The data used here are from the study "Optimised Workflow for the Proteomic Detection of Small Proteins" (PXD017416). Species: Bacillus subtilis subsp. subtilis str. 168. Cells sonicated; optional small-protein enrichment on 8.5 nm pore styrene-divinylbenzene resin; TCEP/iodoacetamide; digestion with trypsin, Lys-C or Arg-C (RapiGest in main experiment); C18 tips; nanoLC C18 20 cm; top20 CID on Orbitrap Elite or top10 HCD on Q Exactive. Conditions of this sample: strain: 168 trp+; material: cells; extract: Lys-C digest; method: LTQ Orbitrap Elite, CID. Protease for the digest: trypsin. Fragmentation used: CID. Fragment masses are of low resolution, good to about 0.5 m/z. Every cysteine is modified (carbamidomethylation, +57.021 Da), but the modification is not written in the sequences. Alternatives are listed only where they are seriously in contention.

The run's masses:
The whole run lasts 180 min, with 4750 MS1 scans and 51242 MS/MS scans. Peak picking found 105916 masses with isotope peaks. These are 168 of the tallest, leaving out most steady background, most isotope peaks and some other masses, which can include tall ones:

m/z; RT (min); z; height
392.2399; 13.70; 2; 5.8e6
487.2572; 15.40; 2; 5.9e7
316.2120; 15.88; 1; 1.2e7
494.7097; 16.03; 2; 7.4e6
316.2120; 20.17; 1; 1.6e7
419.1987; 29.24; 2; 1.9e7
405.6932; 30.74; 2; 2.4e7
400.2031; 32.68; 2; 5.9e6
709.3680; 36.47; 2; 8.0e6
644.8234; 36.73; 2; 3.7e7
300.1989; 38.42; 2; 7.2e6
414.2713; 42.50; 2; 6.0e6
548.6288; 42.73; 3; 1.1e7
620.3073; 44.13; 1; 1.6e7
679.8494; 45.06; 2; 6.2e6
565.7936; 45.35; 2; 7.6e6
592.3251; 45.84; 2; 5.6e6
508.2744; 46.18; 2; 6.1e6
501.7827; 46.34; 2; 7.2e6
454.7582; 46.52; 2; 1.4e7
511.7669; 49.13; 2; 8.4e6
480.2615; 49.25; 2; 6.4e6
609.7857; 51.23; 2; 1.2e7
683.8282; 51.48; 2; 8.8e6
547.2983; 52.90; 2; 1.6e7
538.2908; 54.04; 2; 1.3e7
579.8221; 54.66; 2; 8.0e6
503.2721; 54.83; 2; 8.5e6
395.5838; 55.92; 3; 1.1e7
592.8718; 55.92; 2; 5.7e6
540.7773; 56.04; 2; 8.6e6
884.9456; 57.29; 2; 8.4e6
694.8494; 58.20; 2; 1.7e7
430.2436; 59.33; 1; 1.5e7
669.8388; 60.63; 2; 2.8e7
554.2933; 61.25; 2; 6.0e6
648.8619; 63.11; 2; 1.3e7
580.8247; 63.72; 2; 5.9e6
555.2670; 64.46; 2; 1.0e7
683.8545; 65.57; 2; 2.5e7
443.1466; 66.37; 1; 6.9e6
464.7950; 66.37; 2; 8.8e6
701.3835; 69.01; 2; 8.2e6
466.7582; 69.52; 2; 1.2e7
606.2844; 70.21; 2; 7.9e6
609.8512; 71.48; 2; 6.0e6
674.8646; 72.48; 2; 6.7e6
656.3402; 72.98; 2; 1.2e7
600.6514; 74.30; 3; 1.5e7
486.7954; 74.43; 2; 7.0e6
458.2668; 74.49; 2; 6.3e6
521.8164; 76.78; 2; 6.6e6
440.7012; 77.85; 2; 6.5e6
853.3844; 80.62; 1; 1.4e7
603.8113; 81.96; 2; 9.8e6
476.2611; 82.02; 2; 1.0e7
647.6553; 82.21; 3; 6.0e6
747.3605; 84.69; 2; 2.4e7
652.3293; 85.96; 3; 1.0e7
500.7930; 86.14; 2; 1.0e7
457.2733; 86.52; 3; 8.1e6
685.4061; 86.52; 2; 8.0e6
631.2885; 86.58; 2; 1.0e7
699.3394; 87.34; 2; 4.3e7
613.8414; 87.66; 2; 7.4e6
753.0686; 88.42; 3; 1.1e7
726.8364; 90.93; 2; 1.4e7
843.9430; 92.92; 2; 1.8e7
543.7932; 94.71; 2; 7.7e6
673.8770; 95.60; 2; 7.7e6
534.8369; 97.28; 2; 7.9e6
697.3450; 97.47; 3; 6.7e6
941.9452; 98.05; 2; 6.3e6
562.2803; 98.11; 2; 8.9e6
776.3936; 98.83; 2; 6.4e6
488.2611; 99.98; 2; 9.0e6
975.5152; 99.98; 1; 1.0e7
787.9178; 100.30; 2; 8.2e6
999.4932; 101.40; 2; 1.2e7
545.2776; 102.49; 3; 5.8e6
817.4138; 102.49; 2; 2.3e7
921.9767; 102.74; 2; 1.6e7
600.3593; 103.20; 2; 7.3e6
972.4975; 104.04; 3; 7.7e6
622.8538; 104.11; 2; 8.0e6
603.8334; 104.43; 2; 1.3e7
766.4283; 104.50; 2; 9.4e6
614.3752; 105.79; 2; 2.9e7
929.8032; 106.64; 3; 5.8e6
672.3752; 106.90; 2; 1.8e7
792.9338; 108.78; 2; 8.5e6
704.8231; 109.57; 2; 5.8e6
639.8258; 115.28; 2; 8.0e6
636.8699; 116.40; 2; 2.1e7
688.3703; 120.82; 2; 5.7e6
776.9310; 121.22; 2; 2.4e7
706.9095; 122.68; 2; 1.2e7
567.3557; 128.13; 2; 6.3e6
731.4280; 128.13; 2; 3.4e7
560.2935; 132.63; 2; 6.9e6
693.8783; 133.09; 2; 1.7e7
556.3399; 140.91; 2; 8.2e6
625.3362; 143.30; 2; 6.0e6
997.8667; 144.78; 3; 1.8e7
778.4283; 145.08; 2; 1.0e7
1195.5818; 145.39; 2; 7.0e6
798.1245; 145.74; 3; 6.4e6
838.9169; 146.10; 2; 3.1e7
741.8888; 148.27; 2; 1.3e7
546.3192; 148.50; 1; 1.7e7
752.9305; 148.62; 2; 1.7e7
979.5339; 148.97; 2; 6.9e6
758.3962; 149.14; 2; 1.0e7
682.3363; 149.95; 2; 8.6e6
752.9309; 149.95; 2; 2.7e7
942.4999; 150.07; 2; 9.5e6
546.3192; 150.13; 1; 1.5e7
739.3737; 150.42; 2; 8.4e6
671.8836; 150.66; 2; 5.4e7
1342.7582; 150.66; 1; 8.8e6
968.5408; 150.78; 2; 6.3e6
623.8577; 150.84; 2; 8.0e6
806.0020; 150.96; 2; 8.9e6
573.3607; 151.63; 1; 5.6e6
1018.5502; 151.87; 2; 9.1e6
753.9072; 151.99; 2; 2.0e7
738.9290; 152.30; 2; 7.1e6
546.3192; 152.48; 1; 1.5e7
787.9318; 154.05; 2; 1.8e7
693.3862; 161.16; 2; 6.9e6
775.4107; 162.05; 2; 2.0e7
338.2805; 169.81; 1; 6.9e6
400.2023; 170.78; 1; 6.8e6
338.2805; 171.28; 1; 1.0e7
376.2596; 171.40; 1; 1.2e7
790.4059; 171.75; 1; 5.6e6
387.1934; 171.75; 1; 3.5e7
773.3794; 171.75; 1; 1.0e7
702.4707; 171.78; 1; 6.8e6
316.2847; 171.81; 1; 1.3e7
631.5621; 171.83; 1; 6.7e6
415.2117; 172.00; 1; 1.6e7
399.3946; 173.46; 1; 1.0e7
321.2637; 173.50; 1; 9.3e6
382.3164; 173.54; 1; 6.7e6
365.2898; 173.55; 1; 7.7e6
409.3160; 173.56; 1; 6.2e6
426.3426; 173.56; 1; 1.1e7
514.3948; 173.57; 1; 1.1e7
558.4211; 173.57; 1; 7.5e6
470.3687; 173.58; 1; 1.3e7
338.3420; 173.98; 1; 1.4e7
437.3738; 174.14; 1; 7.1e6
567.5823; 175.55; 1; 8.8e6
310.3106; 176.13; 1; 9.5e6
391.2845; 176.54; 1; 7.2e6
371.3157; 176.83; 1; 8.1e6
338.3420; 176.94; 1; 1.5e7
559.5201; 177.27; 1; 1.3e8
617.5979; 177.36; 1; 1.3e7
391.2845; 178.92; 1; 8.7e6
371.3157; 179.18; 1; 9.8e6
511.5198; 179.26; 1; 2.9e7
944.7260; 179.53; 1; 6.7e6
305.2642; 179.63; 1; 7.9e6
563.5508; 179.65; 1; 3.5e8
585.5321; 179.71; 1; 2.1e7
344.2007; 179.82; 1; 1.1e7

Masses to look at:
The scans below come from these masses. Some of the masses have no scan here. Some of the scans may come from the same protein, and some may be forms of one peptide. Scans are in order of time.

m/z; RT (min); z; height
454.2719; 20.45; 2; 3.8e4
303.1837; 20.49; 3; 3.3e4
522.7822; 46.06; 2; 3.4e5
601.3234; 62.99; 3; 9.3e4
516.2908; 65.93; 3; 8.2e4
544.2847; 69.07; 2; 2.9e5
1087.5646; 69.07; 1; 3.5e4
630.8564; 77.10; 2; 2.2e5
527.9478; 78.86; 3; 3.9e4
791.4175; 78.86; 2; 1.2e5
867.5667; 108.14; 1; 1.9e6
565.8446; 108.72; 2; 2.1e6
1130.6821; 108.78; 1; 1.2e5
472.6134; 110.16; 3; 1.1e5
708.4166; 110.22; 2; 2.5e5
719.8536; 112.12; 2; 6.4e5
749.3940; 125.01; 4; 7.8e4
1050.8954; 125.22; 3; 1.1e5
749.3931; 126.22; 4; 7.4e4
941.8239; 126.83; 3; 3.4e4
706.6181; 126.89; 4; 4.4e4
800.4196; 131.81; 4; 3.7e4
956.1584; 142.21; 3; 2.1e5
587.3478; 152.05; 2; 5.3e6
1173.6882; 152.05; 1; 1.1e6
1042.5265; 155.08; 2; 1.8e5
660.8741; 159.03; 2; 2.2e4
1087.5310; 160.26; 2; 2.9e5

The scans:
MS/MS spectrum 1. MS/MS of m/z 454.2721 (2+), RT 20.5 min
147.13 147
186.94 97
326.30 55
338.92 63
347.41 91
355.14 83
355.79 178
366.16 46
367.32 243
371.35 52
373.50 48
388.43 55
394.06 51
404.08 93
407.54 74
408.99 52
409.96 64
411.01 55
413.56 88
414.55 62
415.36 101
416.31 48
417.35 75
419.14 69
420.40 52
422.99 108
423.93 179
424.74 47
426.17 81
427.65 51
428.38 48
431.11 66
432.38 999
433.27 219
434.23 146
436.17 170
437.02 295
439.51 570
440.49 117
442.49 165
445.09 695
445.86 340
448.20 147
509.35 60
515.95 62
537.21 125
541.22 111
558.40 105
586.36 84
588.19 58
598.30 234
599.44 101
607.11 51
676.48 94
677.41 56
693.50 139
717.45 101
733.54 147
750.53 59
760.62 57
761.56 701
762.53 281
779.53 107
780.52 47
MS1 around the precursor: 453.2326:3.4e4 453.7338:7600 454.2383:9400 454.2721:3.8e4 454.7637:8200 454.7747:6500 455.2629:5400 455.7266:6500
Peptide: TIRGLGYK (very high)
Fragment annotation:
y1: 147.13
y6 2+: 347.41
y3: 367.32
b3: 371.35
b4: 428.38
prec-H2O 2+: 445.09
y5: 537.21
b5: 541.22
b6: 598.30
b6 iso1: 599.44
y6-NH3: 676.48
y6: 693.50
b7: 761.56
b7 iso1: 762.53

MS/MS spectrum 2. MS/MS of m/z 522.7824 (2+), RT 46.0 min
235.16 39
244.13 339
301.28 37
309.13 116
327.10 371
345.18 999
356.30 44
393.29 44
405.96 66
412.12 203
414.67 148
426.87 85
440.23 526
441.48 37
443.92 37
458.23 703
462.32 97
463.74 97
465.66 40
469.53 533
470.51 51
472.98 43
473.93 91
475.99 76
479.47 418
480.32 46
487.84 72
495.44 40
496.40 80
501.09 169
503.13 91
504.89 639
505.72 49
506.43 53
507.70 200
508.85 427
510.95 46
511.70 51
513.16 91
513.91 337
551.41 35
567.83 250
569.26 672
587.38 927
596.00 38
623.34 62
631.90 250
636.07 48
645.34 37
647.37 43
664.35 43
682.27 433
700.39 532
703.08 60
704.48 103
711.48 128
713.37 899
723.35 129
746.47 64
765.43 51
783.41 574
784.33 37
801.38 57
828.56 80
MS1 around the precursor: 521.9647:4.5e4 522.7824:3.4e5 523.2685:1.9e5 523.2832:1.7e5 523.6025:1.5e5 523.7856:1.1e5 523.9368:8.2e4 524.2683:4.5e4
Peptide: ESQLELTPK (very high)
Fragment annotation:
y2: 244.13
b3-H2O: 327.10
y3 or b3: 345.18
y7 2+: 414.67
b4-H2O: 440.23
y4 or b4: 458.23
prec-H2O 2+: 513.91
b5-H2O: 569.26
y5: 587.38
y6: 700.39
b7-H2O: 783.41
b7: 801.38
y7: 828.56

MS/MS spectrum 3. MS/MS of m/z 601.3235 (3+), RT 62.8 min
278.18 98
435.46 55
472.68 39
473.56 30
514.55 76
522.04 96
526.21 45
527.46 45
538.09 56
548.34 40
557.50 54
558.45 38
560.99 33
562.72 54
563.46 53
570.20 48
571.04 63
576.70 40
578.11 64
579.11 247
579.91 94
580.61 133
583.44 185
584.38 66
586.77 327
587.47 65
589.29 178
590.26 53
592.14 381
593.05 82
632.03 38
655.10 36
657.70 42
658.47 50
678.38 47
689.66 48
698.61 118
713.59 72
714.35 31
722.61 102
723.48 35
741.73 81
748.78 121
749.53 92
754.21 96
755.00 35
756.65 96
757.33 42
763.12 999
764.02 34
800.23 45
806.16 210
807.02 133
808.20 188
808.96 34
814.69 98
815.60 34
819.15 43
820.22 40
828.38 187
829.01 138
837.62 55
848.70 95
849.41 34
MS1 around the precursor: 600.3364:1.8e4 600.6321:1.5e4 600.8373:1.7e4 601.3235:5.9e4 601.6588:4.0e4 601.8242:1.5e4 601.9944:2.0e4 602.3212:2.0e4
Peptide: (+43.01)-AILRRSEIAAPSSEMK (moderate)
Fragment annotation:
y2: 278.18
y6: 678.38
b13 2+: 698.61
b14 2+: 763.12
b15 2+: 828.38

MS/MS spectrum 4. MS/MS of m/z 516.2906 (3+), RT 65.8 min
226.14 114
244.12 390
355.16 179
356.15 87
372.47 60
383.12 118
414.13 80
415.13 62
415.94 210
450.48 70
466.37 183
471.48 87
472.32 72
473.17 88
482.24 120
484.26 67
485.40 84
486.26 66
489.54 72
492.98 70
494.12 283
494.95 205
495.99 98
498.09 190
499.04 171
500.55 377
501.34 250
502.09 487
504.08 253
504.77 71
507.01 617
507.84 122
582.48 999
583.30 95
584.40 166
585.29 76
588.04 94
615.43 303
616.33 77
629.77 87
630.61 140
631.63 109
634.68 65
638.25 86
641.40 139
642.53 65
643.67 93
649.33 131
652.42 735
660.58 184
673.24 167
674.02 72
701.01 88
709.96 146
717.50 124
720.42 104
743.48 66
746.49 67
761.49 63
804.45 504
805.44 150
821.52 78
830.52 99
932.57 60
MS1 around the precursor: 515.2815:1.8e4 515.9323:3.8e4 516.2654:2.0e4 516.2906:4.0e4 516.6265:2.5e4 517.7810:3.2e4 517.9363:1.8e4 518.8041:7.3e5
Peptide: (+43.01)-TIRGLGYKLEEPK (moderate)
Fragment annotation:
y2-H2O: 226.14
y2: 244.12
y6 2+: 372.47
b3: 414.13
y8 2+: 482.24
y4-H2O: 484.26
y4: 502.09
b5: 584.40
b5 iso1: 585.29
b10 2+: 588.04
y5: 615.43
y5 iso1: 616.33
b6: 641.40
b6 iso1: 642.53
b11 2+: 652.42
b12 2+: 701.01
y6: 743.48
b7: 804.45
b7 iso1: 805.44
b8: 932.57

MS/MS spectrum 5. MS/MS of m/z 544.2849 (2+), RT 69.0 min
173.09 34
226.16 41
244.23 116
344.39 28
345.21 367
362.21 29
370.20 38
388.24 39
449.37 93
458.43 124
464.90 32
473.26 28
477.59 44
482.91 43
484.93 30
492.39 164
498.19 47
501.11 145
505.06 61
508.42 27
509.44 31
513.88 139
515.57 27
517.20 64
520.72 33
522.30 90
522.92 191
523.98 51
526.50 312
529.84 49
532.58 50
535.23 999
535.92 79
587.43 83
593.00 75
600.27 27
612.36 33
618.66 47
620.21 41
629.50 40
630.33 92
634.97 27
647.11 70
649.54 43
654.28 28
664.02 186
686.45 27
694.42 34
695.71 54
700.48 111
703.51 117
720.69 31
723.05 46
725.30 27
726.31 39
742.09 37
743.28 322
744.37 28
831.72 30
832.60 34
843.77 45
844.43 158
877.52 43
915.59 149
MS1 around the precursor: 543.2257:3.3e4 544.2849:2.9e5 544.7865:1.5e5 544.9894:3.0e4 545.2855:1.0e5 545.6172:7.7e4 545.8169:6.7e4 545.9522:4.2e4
Against scan 2, this peptide measures about 43.00 Da heavier. Shared peaks include scan 2's y2, y5 and y6. Shifted by that mass: that scan's b7 to 844.43.
Peptide: (+43.01)-ESQLELTPK (high)
Fragment annotation:
b1: 173.09
y2-H2O: 226.16
y2: 244.23
y3: 345.21
b3-H2O: 370.20
b3: 388.24
y8-H2O 2+: 449.37
y4 or y8 2+: 458.43
a4: 473.26
prec-H2O 2+: 535.23
y5: 587.43
b5-H2O: 612.36
b5: 630.33
y6: 700.48
b6-H2O: 725.30
b6-NH3: 726.31
b6: 743.28
b6 iso1: 744.37
b7: 844.43
y8: 915.59

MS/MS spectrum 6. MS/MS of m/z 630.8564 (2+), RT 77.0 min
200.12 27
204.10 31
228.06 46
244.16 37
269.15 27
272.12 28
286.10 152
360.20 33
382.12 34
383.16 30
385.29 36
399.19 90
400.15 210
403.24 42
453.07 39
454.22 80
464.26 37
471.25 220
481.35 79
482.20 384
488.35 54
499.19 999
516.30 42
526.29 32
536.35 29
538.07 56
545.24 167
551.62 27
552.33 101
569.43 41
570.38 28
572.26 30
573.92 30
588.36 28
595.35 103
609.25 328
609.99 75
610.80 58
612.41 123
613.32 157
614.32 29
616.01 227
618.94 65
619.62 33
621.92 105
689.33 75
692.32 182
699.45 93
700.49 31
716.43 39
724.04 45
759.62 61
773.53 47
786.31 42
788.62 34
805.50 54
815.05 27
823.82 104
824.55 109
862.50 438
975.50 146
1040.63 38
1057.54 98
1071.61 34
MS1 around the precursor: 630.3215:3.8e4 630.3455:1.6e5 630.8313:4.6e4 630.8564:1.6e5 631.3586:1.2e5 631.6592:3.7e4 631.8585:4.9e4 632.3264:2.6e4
Peptide: (+43.01)-GGKIGLFGGAGVGK (low); or GGK(+43.01)IGLFGGAGVGK (very low)
Fragment annotation, assuming the first:
y2: 204.10
b3-NH3: 269.15
b3: 286.10
y4: 360.20
b4-NH3: 382.12
b4: 399.19
y9 2+: 403.24
y6-NH3: 471.25
y7: 545.24
b6-NH3 or y12 2+: 552.33
b6: 569.43
prec-H2O 2+: 621.92
y8: 692.32
b7: 716.43
b8: 773.53
y9: 805.50
y10: 862.50
y11: 975.50
b12: 1057.54

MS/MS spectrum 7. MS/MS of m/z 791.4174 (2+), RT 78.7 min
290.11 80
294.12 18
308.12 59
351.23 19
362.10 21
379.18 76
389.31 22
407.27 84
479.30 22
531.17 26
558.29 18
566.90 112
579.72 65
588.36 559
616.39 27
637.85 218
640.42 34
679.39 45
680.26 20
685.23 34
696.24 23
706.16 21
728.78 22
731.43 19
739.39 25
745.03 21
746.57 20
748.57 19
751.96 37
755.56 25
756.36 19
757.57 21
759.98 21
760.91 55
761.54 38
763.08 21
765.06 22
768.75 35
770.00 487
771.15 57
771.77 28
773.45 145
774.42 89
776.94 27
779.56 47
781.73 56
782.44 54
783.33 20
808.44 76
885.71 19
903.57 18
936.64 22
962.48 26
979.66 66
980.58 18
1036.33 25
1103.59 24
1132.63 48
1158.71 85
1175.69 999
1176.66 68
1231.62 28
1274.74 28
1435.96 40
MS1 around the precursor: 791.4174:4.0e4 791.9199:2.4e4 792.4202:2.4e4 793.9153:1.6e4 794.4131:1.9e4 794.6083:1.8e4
Peptide: GSYVPVK(+43.01)ETVQGFK (high)
Fragment annotation:
b3-H2O: 290.11
y2: 294.12
b3: 308.12
y3: 351.23
a4: 379.18
b4-H2O: 389.31
b4: 407.27
y4: 479.30
y10 2+: 588.36
y11 2+: 637.85
y6: 679.39
y6 iso1: 680.26
y13 2+: 763.08
prec-H2O 2+: 782.44
y7: 808.44
b8: 903.57
y8-NH3: 962.48
y8: 979.66
y8 iso1: 980.58
b10: 1103.59
y10-NH3: 1158.71
y10: 1175.69
y10 iso1: 1176.66
b11: 1231.62
y11: 1274.74

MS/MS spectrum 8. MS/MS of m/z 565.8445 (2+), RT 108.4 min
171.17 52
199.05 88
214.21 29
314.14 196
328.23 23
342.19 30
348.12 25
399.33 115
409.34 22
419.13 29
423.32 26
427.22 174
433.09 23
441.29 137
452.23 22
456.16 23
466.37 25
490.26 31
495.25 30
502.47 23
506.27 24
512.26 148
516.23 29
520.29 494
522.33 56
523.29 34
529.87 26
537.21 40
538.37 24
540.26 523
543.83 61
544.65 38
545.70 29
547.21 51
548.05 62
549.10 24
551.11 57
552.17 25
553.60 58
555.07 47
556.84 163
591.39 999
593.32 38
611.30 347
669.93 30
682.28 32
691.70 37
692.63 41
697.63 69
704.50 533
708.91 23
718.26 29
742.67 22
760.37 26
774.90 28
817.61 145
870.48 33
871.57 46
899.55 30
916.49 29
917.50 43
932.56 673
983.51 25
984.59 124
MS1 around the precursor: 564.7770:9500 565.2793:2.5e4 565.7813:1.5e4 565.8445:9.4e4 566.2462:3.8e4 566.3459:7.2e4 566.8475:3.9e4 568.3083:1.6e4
Peptide: VVDLLAPYIK (very high)
Fragment annotation:
a2: 171.17
b2: 199.05
b3: 314.14
a4: 399.33
y3: 423.32
b4: 427.22
a5: 512.26
y4: 520.29
b5-H2O: 522.33
b5: 540.26
prec-H2O 2+: 556.84
y5: 591.39
b6-H2O: 593.32
b6: 611.30
y6: 704.50
y7: 817.61
b8: 871.57
y8: 932.56
b9: 984.59

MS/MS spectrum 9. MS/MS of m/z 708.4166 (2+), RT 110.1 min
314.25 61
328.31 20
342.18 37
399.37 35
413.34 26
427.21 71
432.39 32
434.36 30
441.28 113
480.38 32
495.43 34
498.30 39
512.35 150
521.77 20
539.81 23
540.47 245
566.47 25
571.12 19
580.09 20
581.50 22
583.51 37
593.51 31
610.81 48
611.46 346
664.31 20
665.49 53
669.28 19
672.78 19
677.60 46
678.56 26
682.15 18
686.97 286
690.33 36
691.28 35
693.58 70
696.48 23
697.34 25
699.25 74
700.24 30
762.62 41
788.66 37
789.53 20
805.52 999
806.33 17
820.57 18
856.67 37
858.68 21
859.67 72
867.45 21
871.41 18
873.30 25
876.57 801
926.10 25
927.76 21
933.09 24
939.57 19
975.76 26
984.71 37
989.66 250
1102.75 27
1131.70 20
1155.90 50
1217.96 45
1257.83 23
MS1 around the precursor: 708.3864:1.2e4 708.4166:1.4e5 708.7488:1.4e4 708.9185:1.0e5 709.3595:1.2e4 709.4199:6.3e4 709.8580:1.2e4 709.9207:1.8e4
Against scan 8, this peptide measures about 285.14 Da heavier. Shared peaks include that scan's b3, b5, b6 and b9. Shifted by that mass: that scan's y4 to 805.52 (y7 here), y5 to 876.57 (y8 here), y6 to 989.66 (y9 here), y7 to 1102.75 (y10 here).
Peptide: VVDLLAPYIK(+43.01)GGK (high)
Fragment annotation:
b3: 314.25
a4: 399.37
y4: 432.39
y9 2+: 495.43
a5: 512.35
b5: 540.47
a6: 583.51
b6-H2O: 593.51
b6: 611.46
y7: 805.52
y7 iso1: 806.33
y8: 876.57
b9: 984.71
y9: 989.66
y10: 1102.75
b10: 1155.90

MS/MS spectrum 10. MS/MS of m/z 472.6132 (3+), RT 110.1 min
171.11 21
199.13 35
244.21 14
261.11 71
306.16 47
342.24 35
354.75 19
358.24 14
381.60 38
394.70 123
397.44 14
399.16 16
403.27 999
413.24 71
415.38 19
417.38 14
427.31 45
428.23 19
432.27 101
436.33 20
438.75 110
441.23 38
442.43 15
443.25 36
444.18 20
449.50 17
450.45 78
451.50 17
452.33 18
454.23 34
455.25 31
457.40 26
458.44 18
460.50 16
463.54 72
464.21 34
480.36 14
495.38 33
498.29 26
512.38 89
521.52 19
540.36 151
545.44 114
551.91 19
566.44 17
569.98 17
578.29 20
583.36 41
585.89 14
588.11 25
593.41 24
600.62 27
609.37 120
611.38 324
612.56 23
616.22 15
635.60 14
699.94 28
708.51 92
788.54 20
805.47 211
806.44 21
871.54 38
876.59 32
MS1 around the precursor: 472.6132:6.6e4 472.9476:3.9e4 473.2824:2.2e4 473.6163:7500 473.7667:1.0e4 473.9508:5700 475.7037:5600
The same neutral mass as scan 9, in a different charge state and at about the same time. Recurring here: scan 9's b5, b6, y4, y7, y8 and y9 2+.
Peptide: VVDLLAPYIK(+43.01)GGK (high)
Fragment annotation:
a2: 171.11
b2: 199.13
y3: 261.11
b6 2+: 306.16
y7-NH3 2+ or y7-H2O 2+: 394.70
y7 2+: 403.27
b4: 427.31
y4: 432.27
b8 2+: 436.33
y8 2+: 438.75
y9 2+: 495.38
a5: 512.38
b5: 540.36
y5: 545.44
b6-H2O: 593.41
y11 2+: 609.37
b6: 611.38
b6 iso1: 612.56
y6 or b7: 708.51
y7: 805.47
y7 iso1: 806.44
b8: 871.54
y8: 876.59

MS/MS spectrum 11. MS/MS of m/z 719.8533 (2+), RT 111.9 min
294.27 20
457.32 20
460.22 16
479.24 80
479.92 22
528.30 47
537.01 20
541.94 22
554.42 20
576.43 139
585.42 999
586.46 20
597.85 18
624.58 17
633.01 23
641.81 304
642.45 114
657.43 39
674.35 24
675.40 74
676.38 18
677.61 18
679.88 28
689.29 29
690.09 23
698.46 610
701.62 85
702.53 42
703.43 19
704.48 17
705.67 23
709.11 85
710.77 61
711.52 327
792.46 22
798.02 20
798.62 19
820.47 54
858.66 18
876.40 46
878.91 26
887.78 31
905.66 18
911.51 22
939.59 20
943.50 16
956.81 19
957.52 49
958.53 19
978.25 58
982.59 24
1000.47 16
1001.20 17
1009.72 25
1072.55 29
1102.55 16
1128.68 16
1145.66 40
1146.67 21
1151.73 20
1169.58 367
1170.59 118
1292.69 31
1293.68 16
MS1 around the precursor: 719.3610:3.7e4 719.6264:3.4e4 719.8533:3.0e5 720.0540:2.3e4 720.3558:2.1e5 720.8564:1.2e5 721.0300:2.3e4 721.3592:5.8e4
Peptide: (+43.01)-ILPDHYEAYFK (high)
Fragment annotation:
y2: 294.27
y3: 457.32
y7 2+: 479.24
y4: 528.30
y8 2+: 537.01
y9-H2O 2+: 576.43
y9 2+: 585.42
y10 2+: 641.81
y5: 657.43
y6: 820.47
b7: 911.51
y7-H2O: 939.59
y7: 957.52
y7 iso1: 958.53
b8: 982.59
y8: 1072.55
b9: 1145.66
b9 iso1: 1146.67
y9: 1169.58
y9 iso1: 1170.59
b10: 1292.69
b10 iso1: 1293.68

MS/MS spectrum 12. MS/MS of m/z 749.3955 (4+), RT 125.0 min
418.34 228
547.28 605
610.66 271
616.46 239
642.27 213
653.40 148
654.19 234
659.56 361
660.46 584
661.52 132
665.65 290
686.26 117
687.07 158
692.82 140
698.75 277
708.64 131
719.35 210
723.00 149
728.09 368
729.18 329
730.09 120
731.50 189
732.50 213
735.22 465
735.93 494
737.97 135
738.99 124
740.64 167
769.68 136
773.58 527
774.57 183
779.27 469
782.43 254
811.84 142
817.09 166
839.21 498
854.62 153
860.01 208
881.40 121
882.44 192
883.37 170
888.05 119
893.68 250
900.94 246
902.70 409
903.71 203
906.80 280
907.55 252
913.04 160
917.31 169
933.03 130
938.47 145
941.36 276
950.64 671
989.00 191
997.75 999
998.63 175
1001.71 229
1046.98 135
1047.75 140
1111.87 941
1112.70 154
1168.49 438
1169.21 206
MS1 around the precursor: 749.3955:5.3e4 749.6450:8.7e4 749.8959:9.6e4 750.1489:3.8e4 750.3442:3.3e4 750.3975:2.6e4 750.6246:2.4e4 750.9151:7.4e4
Peptide: (+43.01)-KDPIHRQAPSFDQLSTEVEILETGIK (very low); or K(+43.01)DPIHRQAPSFDQLSTEVEILETGIK (very low)
Fragment annotation, assuming the first:
y4: 418.34
y5: 547.28
y6: 660.46
y6 iso1: 661.52
y7: 773.58
y7 iso1: 774.57
b20 3+: 779.27
b13 2+: 782.43
b14 2+: 839.21
b15 2+: 882.44
y8: 902.70
y8 iso1: 903.71
b16 2+: 933.03
b25 3+: 950.64
b17 2+: 997.75
y9: 1001.71
b19 2+: 1111.87
b20 2+: 1168.49

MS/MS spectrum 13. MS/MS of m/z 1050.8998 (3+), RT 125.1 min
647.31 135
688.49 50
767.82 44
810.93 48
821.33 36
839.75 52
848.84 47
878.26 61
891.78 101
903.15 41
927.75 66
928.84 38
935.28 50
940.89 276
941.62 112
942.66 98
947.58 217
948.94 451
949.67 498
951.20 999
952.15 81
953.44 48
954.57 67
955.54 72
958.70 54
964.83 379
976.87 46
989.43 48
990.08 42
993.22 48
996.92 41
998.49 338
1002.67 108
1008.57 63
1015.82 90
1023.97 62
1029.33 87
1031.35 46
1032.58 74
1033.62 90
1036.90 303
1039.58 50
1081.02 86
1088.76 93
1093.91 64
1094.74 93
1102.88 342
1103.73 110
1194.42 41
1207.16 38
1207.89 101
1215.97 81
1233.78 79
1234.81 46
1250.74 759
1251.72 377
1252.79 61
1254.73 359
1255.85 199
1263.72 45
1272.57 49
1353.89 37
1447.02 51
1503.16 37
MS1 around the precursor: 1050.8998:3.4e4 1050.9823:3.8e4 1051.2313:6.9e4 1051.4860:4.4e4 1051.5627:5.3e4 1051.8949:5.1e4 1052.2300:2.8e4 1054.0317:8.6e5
Peptide: unassigned

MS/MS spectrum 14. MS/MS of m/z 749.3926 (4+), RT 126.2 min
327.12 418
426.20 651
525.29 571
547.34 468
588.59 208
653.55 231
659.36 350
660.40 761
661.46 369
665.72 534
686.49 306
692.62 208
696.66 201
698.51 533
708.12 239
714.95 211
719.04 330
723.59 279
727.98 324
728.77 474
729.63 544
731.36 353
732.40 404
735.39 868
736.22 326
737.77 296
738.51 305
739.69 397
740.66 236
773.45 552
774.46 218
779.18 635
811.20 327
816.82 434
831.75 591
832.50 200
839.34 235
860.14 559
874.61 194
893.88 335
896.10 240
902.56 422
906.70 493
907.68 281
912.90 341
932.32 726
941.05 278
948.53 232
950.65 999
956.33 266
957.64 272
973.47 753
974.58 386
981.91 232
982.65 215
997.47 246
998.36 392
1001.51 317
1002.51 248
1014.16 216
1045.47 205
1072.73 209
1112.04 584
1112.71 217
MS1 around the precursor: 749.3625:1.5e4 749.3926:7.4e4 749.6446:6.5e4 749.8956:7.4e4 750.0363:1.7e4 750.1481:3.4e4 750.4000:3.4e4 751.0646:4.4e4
Peptide: unidentified

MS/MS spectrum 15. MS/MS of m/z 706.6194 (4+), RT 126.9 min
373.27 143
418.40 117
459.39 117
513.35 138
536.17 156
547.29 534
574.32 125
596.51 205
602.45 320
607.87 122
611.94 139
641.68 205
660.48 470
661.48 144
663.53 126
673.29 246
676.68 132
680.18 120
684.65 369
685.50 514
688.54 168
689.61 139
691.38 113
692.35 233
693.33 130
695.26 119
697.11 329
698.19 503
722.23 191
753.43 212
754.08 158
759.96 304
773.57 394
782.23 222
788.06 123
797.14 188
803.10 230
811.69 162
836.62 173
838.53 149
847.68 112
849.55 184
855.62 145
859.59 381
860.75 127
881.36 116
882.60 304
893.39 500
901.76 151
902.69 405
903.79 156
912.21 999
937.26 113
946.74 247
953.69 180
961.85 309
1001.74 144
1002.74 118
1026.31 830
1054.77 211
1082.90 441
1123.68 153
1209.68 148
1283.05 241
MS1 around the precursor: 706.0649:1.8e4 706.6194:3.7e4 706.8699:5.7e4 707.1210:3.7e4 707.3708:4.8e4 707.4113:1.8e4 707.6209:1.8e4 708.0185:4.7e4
Peptide: DPIHRQAPSFDQLSTEVEILETGIK (very high)
Fragment annotation:
y4: 418.40
y5: 547.29
b17 3+: 641.68
y6: 660.48
y6 iso1: 661.48
b18 3+: 684.65
b12 2+: 697.11
b13 2+: 753.43
b20 3+: 759.96
y7: 773.57
b14-H2O 2+ or y21 3+: 788.06
b14 2+: 797.14
b21 3+: 803.10
b15 2+: 847.68
b24 3+: 893.39
y8: 902.69
y8 iso1: 903.79
b16 2+: 912.21
b17 2+: 961.85
y9: 1001.74
b18 2+: 1026.31
b19 2+: 1082.90
b23 2+: 1283.05

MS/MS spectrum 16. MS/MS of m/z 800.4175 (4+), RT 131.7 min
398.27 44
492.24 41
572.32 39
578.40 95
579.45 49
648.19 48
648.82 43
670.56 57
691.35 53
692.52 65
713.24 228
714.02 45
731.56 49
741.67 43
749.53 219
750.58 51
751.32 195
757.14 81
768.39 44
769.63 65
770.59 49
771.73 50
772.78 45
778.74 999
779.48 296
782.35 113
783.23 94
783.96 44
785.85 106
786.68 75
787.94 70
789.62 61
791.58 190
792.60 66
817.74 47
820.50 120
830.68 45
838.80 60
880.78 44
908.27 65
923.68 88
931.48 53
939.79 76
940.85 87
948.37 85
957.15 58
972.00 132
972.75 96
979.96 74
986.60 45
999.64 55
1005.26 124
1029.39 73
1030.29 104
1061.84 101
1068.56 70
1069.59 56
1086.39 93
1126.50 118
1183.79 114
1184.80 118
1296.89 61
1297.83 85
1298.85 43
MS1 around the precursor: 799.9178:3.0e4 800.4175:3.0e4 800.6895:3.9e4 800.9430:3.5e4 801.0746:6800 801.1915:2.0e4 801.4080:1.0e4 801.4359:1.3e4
Peptide: unassigned

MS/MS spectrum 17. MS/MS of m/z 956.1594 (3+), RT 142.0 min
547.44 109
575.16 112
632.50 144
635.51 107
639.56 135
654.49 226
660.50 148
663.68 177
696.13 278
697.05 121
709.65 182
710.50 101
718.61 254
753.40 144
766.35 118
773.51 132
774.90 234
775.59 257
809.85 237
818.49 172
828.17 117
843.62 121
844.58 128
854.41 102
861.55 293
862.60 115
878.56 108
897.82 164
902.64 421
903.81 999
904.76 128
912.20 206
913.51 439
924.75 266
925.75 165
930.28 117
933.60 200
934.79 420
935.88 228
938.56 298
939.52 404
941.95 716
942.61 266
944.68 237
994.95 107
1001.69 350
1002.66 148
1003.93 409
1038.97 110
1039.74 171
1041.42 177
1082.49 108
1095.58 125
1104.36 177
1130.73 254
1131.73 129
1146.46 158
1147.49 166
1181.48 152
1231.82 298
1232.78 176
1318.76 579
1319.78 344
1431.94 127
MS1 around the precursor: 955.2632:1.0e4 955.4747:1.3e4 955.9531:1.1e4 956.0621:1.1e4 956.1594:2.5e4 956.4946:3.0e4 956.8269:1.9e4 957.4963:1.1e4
Peptide: (+43.01)-DPIHRQAPSFDQLSTEVEILETGIK (low)
Fragment annotation:
y5: 547.44
b11 2+: 654.49
y6: 660.50
b12 2+: 718.61
y7: 773.51
b13 2+: 774.90
b14 2+: 818.49
b7: 861.55
b7 iso1: 862.60
y8: 902.64
y24 3+: 903.81
b16 2+: 933.60
y9: 1001.69
y9 iso1: 1002.66
y18 2+: 1003.93
b19 2+: 1104.36
y10: 1130.73
y10 iso1: 1131.73
y21 2+: 1181.48
y11: 1231.82
y11 iso1: 1232.78
y12: 1318.76
y12 iso1: 1319.78
y13: 1431.94

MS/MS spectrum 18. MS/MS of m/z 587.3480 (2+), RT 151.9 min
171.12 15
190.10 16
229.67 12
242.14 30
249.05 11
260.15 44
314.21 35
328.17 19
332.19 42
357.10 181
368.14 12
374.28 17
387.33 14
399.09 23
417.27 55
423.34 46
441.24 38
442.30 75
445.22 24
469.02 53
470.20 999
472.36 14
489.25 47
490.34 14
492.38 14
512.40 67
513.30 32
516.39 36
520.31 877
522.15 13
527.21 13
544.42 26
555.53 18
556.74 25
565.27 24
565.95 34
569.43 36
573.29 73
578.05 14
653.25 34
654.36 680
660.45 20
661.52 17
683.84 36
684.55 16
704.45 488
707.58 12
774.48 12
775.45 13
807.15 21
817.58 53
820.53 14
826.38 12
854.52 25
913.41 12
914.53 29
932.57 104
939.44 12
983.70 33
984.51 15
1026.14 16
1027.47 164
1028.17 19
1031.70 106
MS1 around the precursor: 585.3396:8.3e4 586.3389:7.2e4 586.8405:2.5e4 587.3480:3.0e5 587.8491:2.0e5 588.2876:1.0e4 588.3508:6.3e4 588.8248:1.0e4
Against scan 8, this peptide measures about 43.01 Da heavier. The peaks in common include scan 8's y3, y4, y6, y7 and y8. Moved by the same mass: that scan's b3 to 357.10, b4 to 470.20, b6 to 654.36, b9 to 1027.47.
Peptide: (+43.01)-VVDLLAPYIK (high)
Fragment annotation:
y2: 260.15
b3: 357.10
y3: 423.34
a4: 442.30
b4: 470.20
y9 2+: 516.39
y4: 520.31
b5-H2O: 565.27
y5-H2O: 573.29
b6: 654.36
y6: 704.45
y7: 817.58
y8: 932.57
b9: 1027.47
y9: 1031.70

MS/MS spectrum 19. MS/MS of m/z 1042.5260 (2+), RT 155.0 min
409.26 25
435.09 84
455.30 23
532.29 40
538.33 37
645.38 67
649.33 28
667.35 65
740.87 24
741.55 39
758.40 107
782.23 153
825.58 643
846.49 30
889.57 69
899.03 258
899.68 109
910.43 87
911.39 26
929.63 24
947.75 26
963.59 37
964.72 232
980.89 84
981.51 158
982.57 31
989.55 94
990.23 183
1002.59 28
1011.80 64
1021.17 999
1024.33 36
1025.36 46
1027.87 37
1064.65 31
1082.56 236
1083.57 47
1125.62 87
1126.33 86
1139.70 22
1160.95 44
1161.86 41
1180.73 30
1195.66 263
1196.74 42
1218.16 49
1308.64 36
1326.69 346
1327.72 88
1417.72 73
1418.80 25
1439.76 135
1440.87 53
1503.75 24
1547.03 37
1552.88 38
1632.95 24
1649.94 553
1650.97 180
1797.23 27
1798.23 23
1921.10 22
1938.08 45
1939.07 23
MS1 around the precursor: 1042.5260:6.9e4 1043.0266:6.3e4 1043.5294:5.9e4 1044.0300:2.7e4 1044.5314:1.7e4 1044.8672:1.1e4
Peptide: (+43.01)-LMFPILMLTAKDEEFDK (high)
Fragment annotation:
y3: 409.26
b3: 435.09
b4: 532.29
y4: 538.33
b5: 645.38
y5-H2O: 649.33
y5: 667.35
b6: 758.40
y6: 782.23
y14 2+: 825.58
b7: 889.57
y15 2+: 899.03
y7: 910.43
y7 iso1: 911.39
y8-H2O: 963.59
y16 2+: 964.72
y8: 981.51
y8 iso1: 982.57
b8: 1002.59
y9-H2O: 1064.65
y9: 1082.56
y9 iso1: 1083.57
y10: 1195.66
y10 iso1: 1196.74
y11-H2O: 1308.64
y11: 1326.69
y11 iso1: 1327.72
b12: 1417.72
b12 iso1: 1418.80
y12: 1439.76
y12 iso1: 1440.87
y13: 1552.88
y14-NH3: 1632.95
y14: 1649.94
y14 iso1: 1650.97
b16-NH3: 1921.10
b16: 1938.08
b16 iso1: 1939.07

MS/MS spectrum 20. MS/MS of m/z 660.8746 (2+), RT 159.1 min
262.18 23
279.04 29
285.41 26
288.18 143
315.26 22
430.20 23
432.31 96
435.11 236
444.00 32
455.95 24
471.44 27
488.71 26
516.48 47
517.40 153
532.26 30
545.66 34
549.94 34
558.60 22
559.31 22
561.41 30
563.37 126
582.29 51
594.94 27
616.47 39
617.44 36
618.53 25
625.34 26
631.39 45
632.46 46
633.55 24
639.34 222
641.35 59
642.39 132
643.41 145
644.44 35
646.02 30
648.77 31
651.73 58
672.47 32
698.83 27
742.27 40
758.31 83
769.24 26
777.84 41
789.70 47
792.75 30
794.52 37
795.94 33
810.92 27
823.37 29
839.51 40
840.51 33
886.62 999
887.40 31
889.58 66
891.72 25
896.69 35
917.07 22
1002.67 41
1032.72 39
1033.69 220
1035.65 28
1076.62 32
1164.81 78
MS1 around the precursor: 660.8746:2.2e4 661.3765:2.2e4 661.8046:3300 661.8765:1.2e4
Relative to scan 19, this peptide measures about 763.30 Da lighter. Shared peaks include scan 19's b4, b6, b7 and b8. Moved by the same mass, divided by the ion's charge: scan 19's y10 to 432.31 (y4 here), y11 to 563.37 (y5 here), y14 to 886.62 (y8 here), y15 2+ to 517.40 (y9 2+ here).
Peptide: (+43.01)-LMFPILMLTAK (high)
Fragment annotation:
b2: 288.18
y4: 432.31
y8-H2O 2+ or b3: 435.11
y9 2+: 517.40
b4: 532.26
y5: 563.37
b6: 758.31
y8: 886.62
b7: 889.58
b8: 1002.67
y9: 1033.69
y10: 1164.81

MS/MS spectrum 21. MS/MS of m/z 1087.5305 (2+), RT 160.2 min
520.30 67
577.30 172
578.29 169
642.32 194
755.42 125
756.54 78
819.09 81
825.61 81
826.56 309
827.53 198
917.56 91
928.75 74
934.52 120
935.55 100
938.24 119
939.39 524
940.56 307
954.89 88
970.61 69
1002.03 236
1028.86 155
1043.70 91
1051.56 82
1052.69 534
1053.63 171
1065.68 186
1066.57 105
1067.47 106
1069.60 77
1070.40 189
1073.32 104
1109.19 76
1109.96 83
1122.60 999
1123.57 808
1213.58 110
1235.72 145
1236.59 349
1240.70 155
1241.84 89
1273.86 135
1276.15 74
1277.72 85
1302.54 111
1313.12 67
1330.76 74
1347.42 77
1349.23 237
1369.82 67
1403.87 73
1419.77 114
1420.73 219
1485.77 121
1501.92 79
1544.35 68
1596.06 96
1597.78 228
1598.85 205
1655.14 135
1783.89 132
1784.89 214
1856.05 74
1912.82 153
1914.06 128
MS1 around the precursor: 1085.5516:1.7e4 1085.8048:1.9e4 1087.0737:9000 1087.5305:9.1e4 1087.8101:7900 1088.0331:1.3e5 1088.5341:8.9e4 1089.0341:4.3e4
Peptide: (+43.01)-ELQDIIAILGMDELGEEDK (high)
Fragment annotation:
y4: 520.30
y5: 577.30
b5: 642.32
b6: 755.42
b6 iso1: 756.54
b7: 826.56
b7 iso1: 827.53
y8-NH3: 917.56
y8: 934.52
b8: 939.39
b8 iso1: 940.56
b9: 1052.69
b9 iso1: 1053.63
y9: 1065.68
y9 iso1: 1066.57
y10: 1122.60
y10 iso1: 1123.57
y11: 1235.72
b11: 1240.70
b11 iso1: 1241.84
y12-H2O: 1330.76
y13: 1419.77
b14: 1597.78
b14 iso1: 1598.85
b15: 1655.14
b16: 1783.89
b17: 1912.82

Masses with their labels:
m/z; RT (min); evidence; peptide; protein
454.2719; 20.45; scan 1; TIRGLGYK; phoP
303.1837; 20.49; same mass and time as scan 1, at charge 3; TIRGLGYK; phoP
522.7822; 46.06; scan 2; ESQLELTPK; phoP
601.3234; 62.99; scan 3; (+43.01)-AILRRSEIAAPSSEMK (uncertain); phoP, if the peptide is right
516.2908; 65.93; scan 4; (+43.01)-TIRGLGYKLEEPK (uncertain); phoP, if the peptide is right
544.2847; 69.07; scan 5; (+43.01)-ESQLELTPK; phoP
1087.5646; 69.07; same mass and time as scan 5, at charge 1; (+43.01)-ESQLELTPK; phoP
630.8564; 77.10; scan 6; (+43.01)-GGKIGLFGGAGVGK (site uncertain); atpD
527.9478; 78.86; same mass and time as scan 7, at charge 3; GSYVPVK(+43.01)ETVQGFK; atpD
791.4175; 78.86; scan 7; GSYVPVK(+43.01)ETVQGFK; atpD
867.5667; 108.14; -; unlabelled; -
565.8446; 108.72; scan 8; VVDLLAPYIK; atpD
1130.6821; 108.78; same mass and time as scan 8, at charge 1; VVDLLAPYIK; atpD
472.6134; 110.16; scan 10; VVDLLAPYIK(+43.01)GGK; atpD
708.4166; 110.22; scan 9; VVDLLAPYIK(+43.01)GGK; atpD
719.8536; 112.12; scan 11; (+43.01)-ILPDHYEAYFK; phoP
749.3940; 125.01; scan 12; (+43.01)-KDPIHRQAPSFDQLSTEVEILETGIK (only a guess); atpD, if the peptide is right
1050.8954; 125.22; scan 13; unlabelled; -
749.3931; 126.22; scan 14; unlabelled; -
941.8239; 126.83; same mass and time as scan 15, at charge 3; DPIHRQAPSFDQLSTEVEILETGIK; atpD
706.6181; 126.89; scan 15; DPIHRQAPSFDQLSTEVEILETGIK; atpD
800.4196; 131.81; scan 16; unlabelled; -
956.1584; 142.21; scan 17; (+43.01)-DPIHRQAPSFDQLSTEVEILETGIK (only a guess); atpD, if the peptide is right
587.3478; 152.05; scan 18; (+43.01)-VVDLLAPYIK; atpD
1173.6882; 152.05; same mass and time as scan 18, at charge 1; (+43.01)-VVDLLAPYIK; atpD
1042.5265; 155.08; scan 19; (+43.01)-LMFPILMLTAKDEEFDK; phoP
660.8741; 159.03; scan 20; (+43.01)-LMFPILMLTAK; phoP
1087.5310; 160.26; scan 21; (+43.01)-ELQDIIAILGMDELGEEDK; atpD

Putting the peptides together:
- Scans 1, 2, 5, 11, 19 and 20: 5 peptides of Alkaline phosphatase synthesis transcriptional regulatory protein PhoP (phoP, P13792). These scans cover residues 73-89, 146-165 and 225-232 of its 240 residues. Scans 3 and 4 may belong here too.
- Scans 6, 7, 8, 9, 10, 15, 18 and 21: 6 peptides of ATP synthase subunit beta (atpD, P37809). These scans cover residues 116-164, 379-397 and 425-438 of its 473 residues. Scans 12 and 17 may belong here too.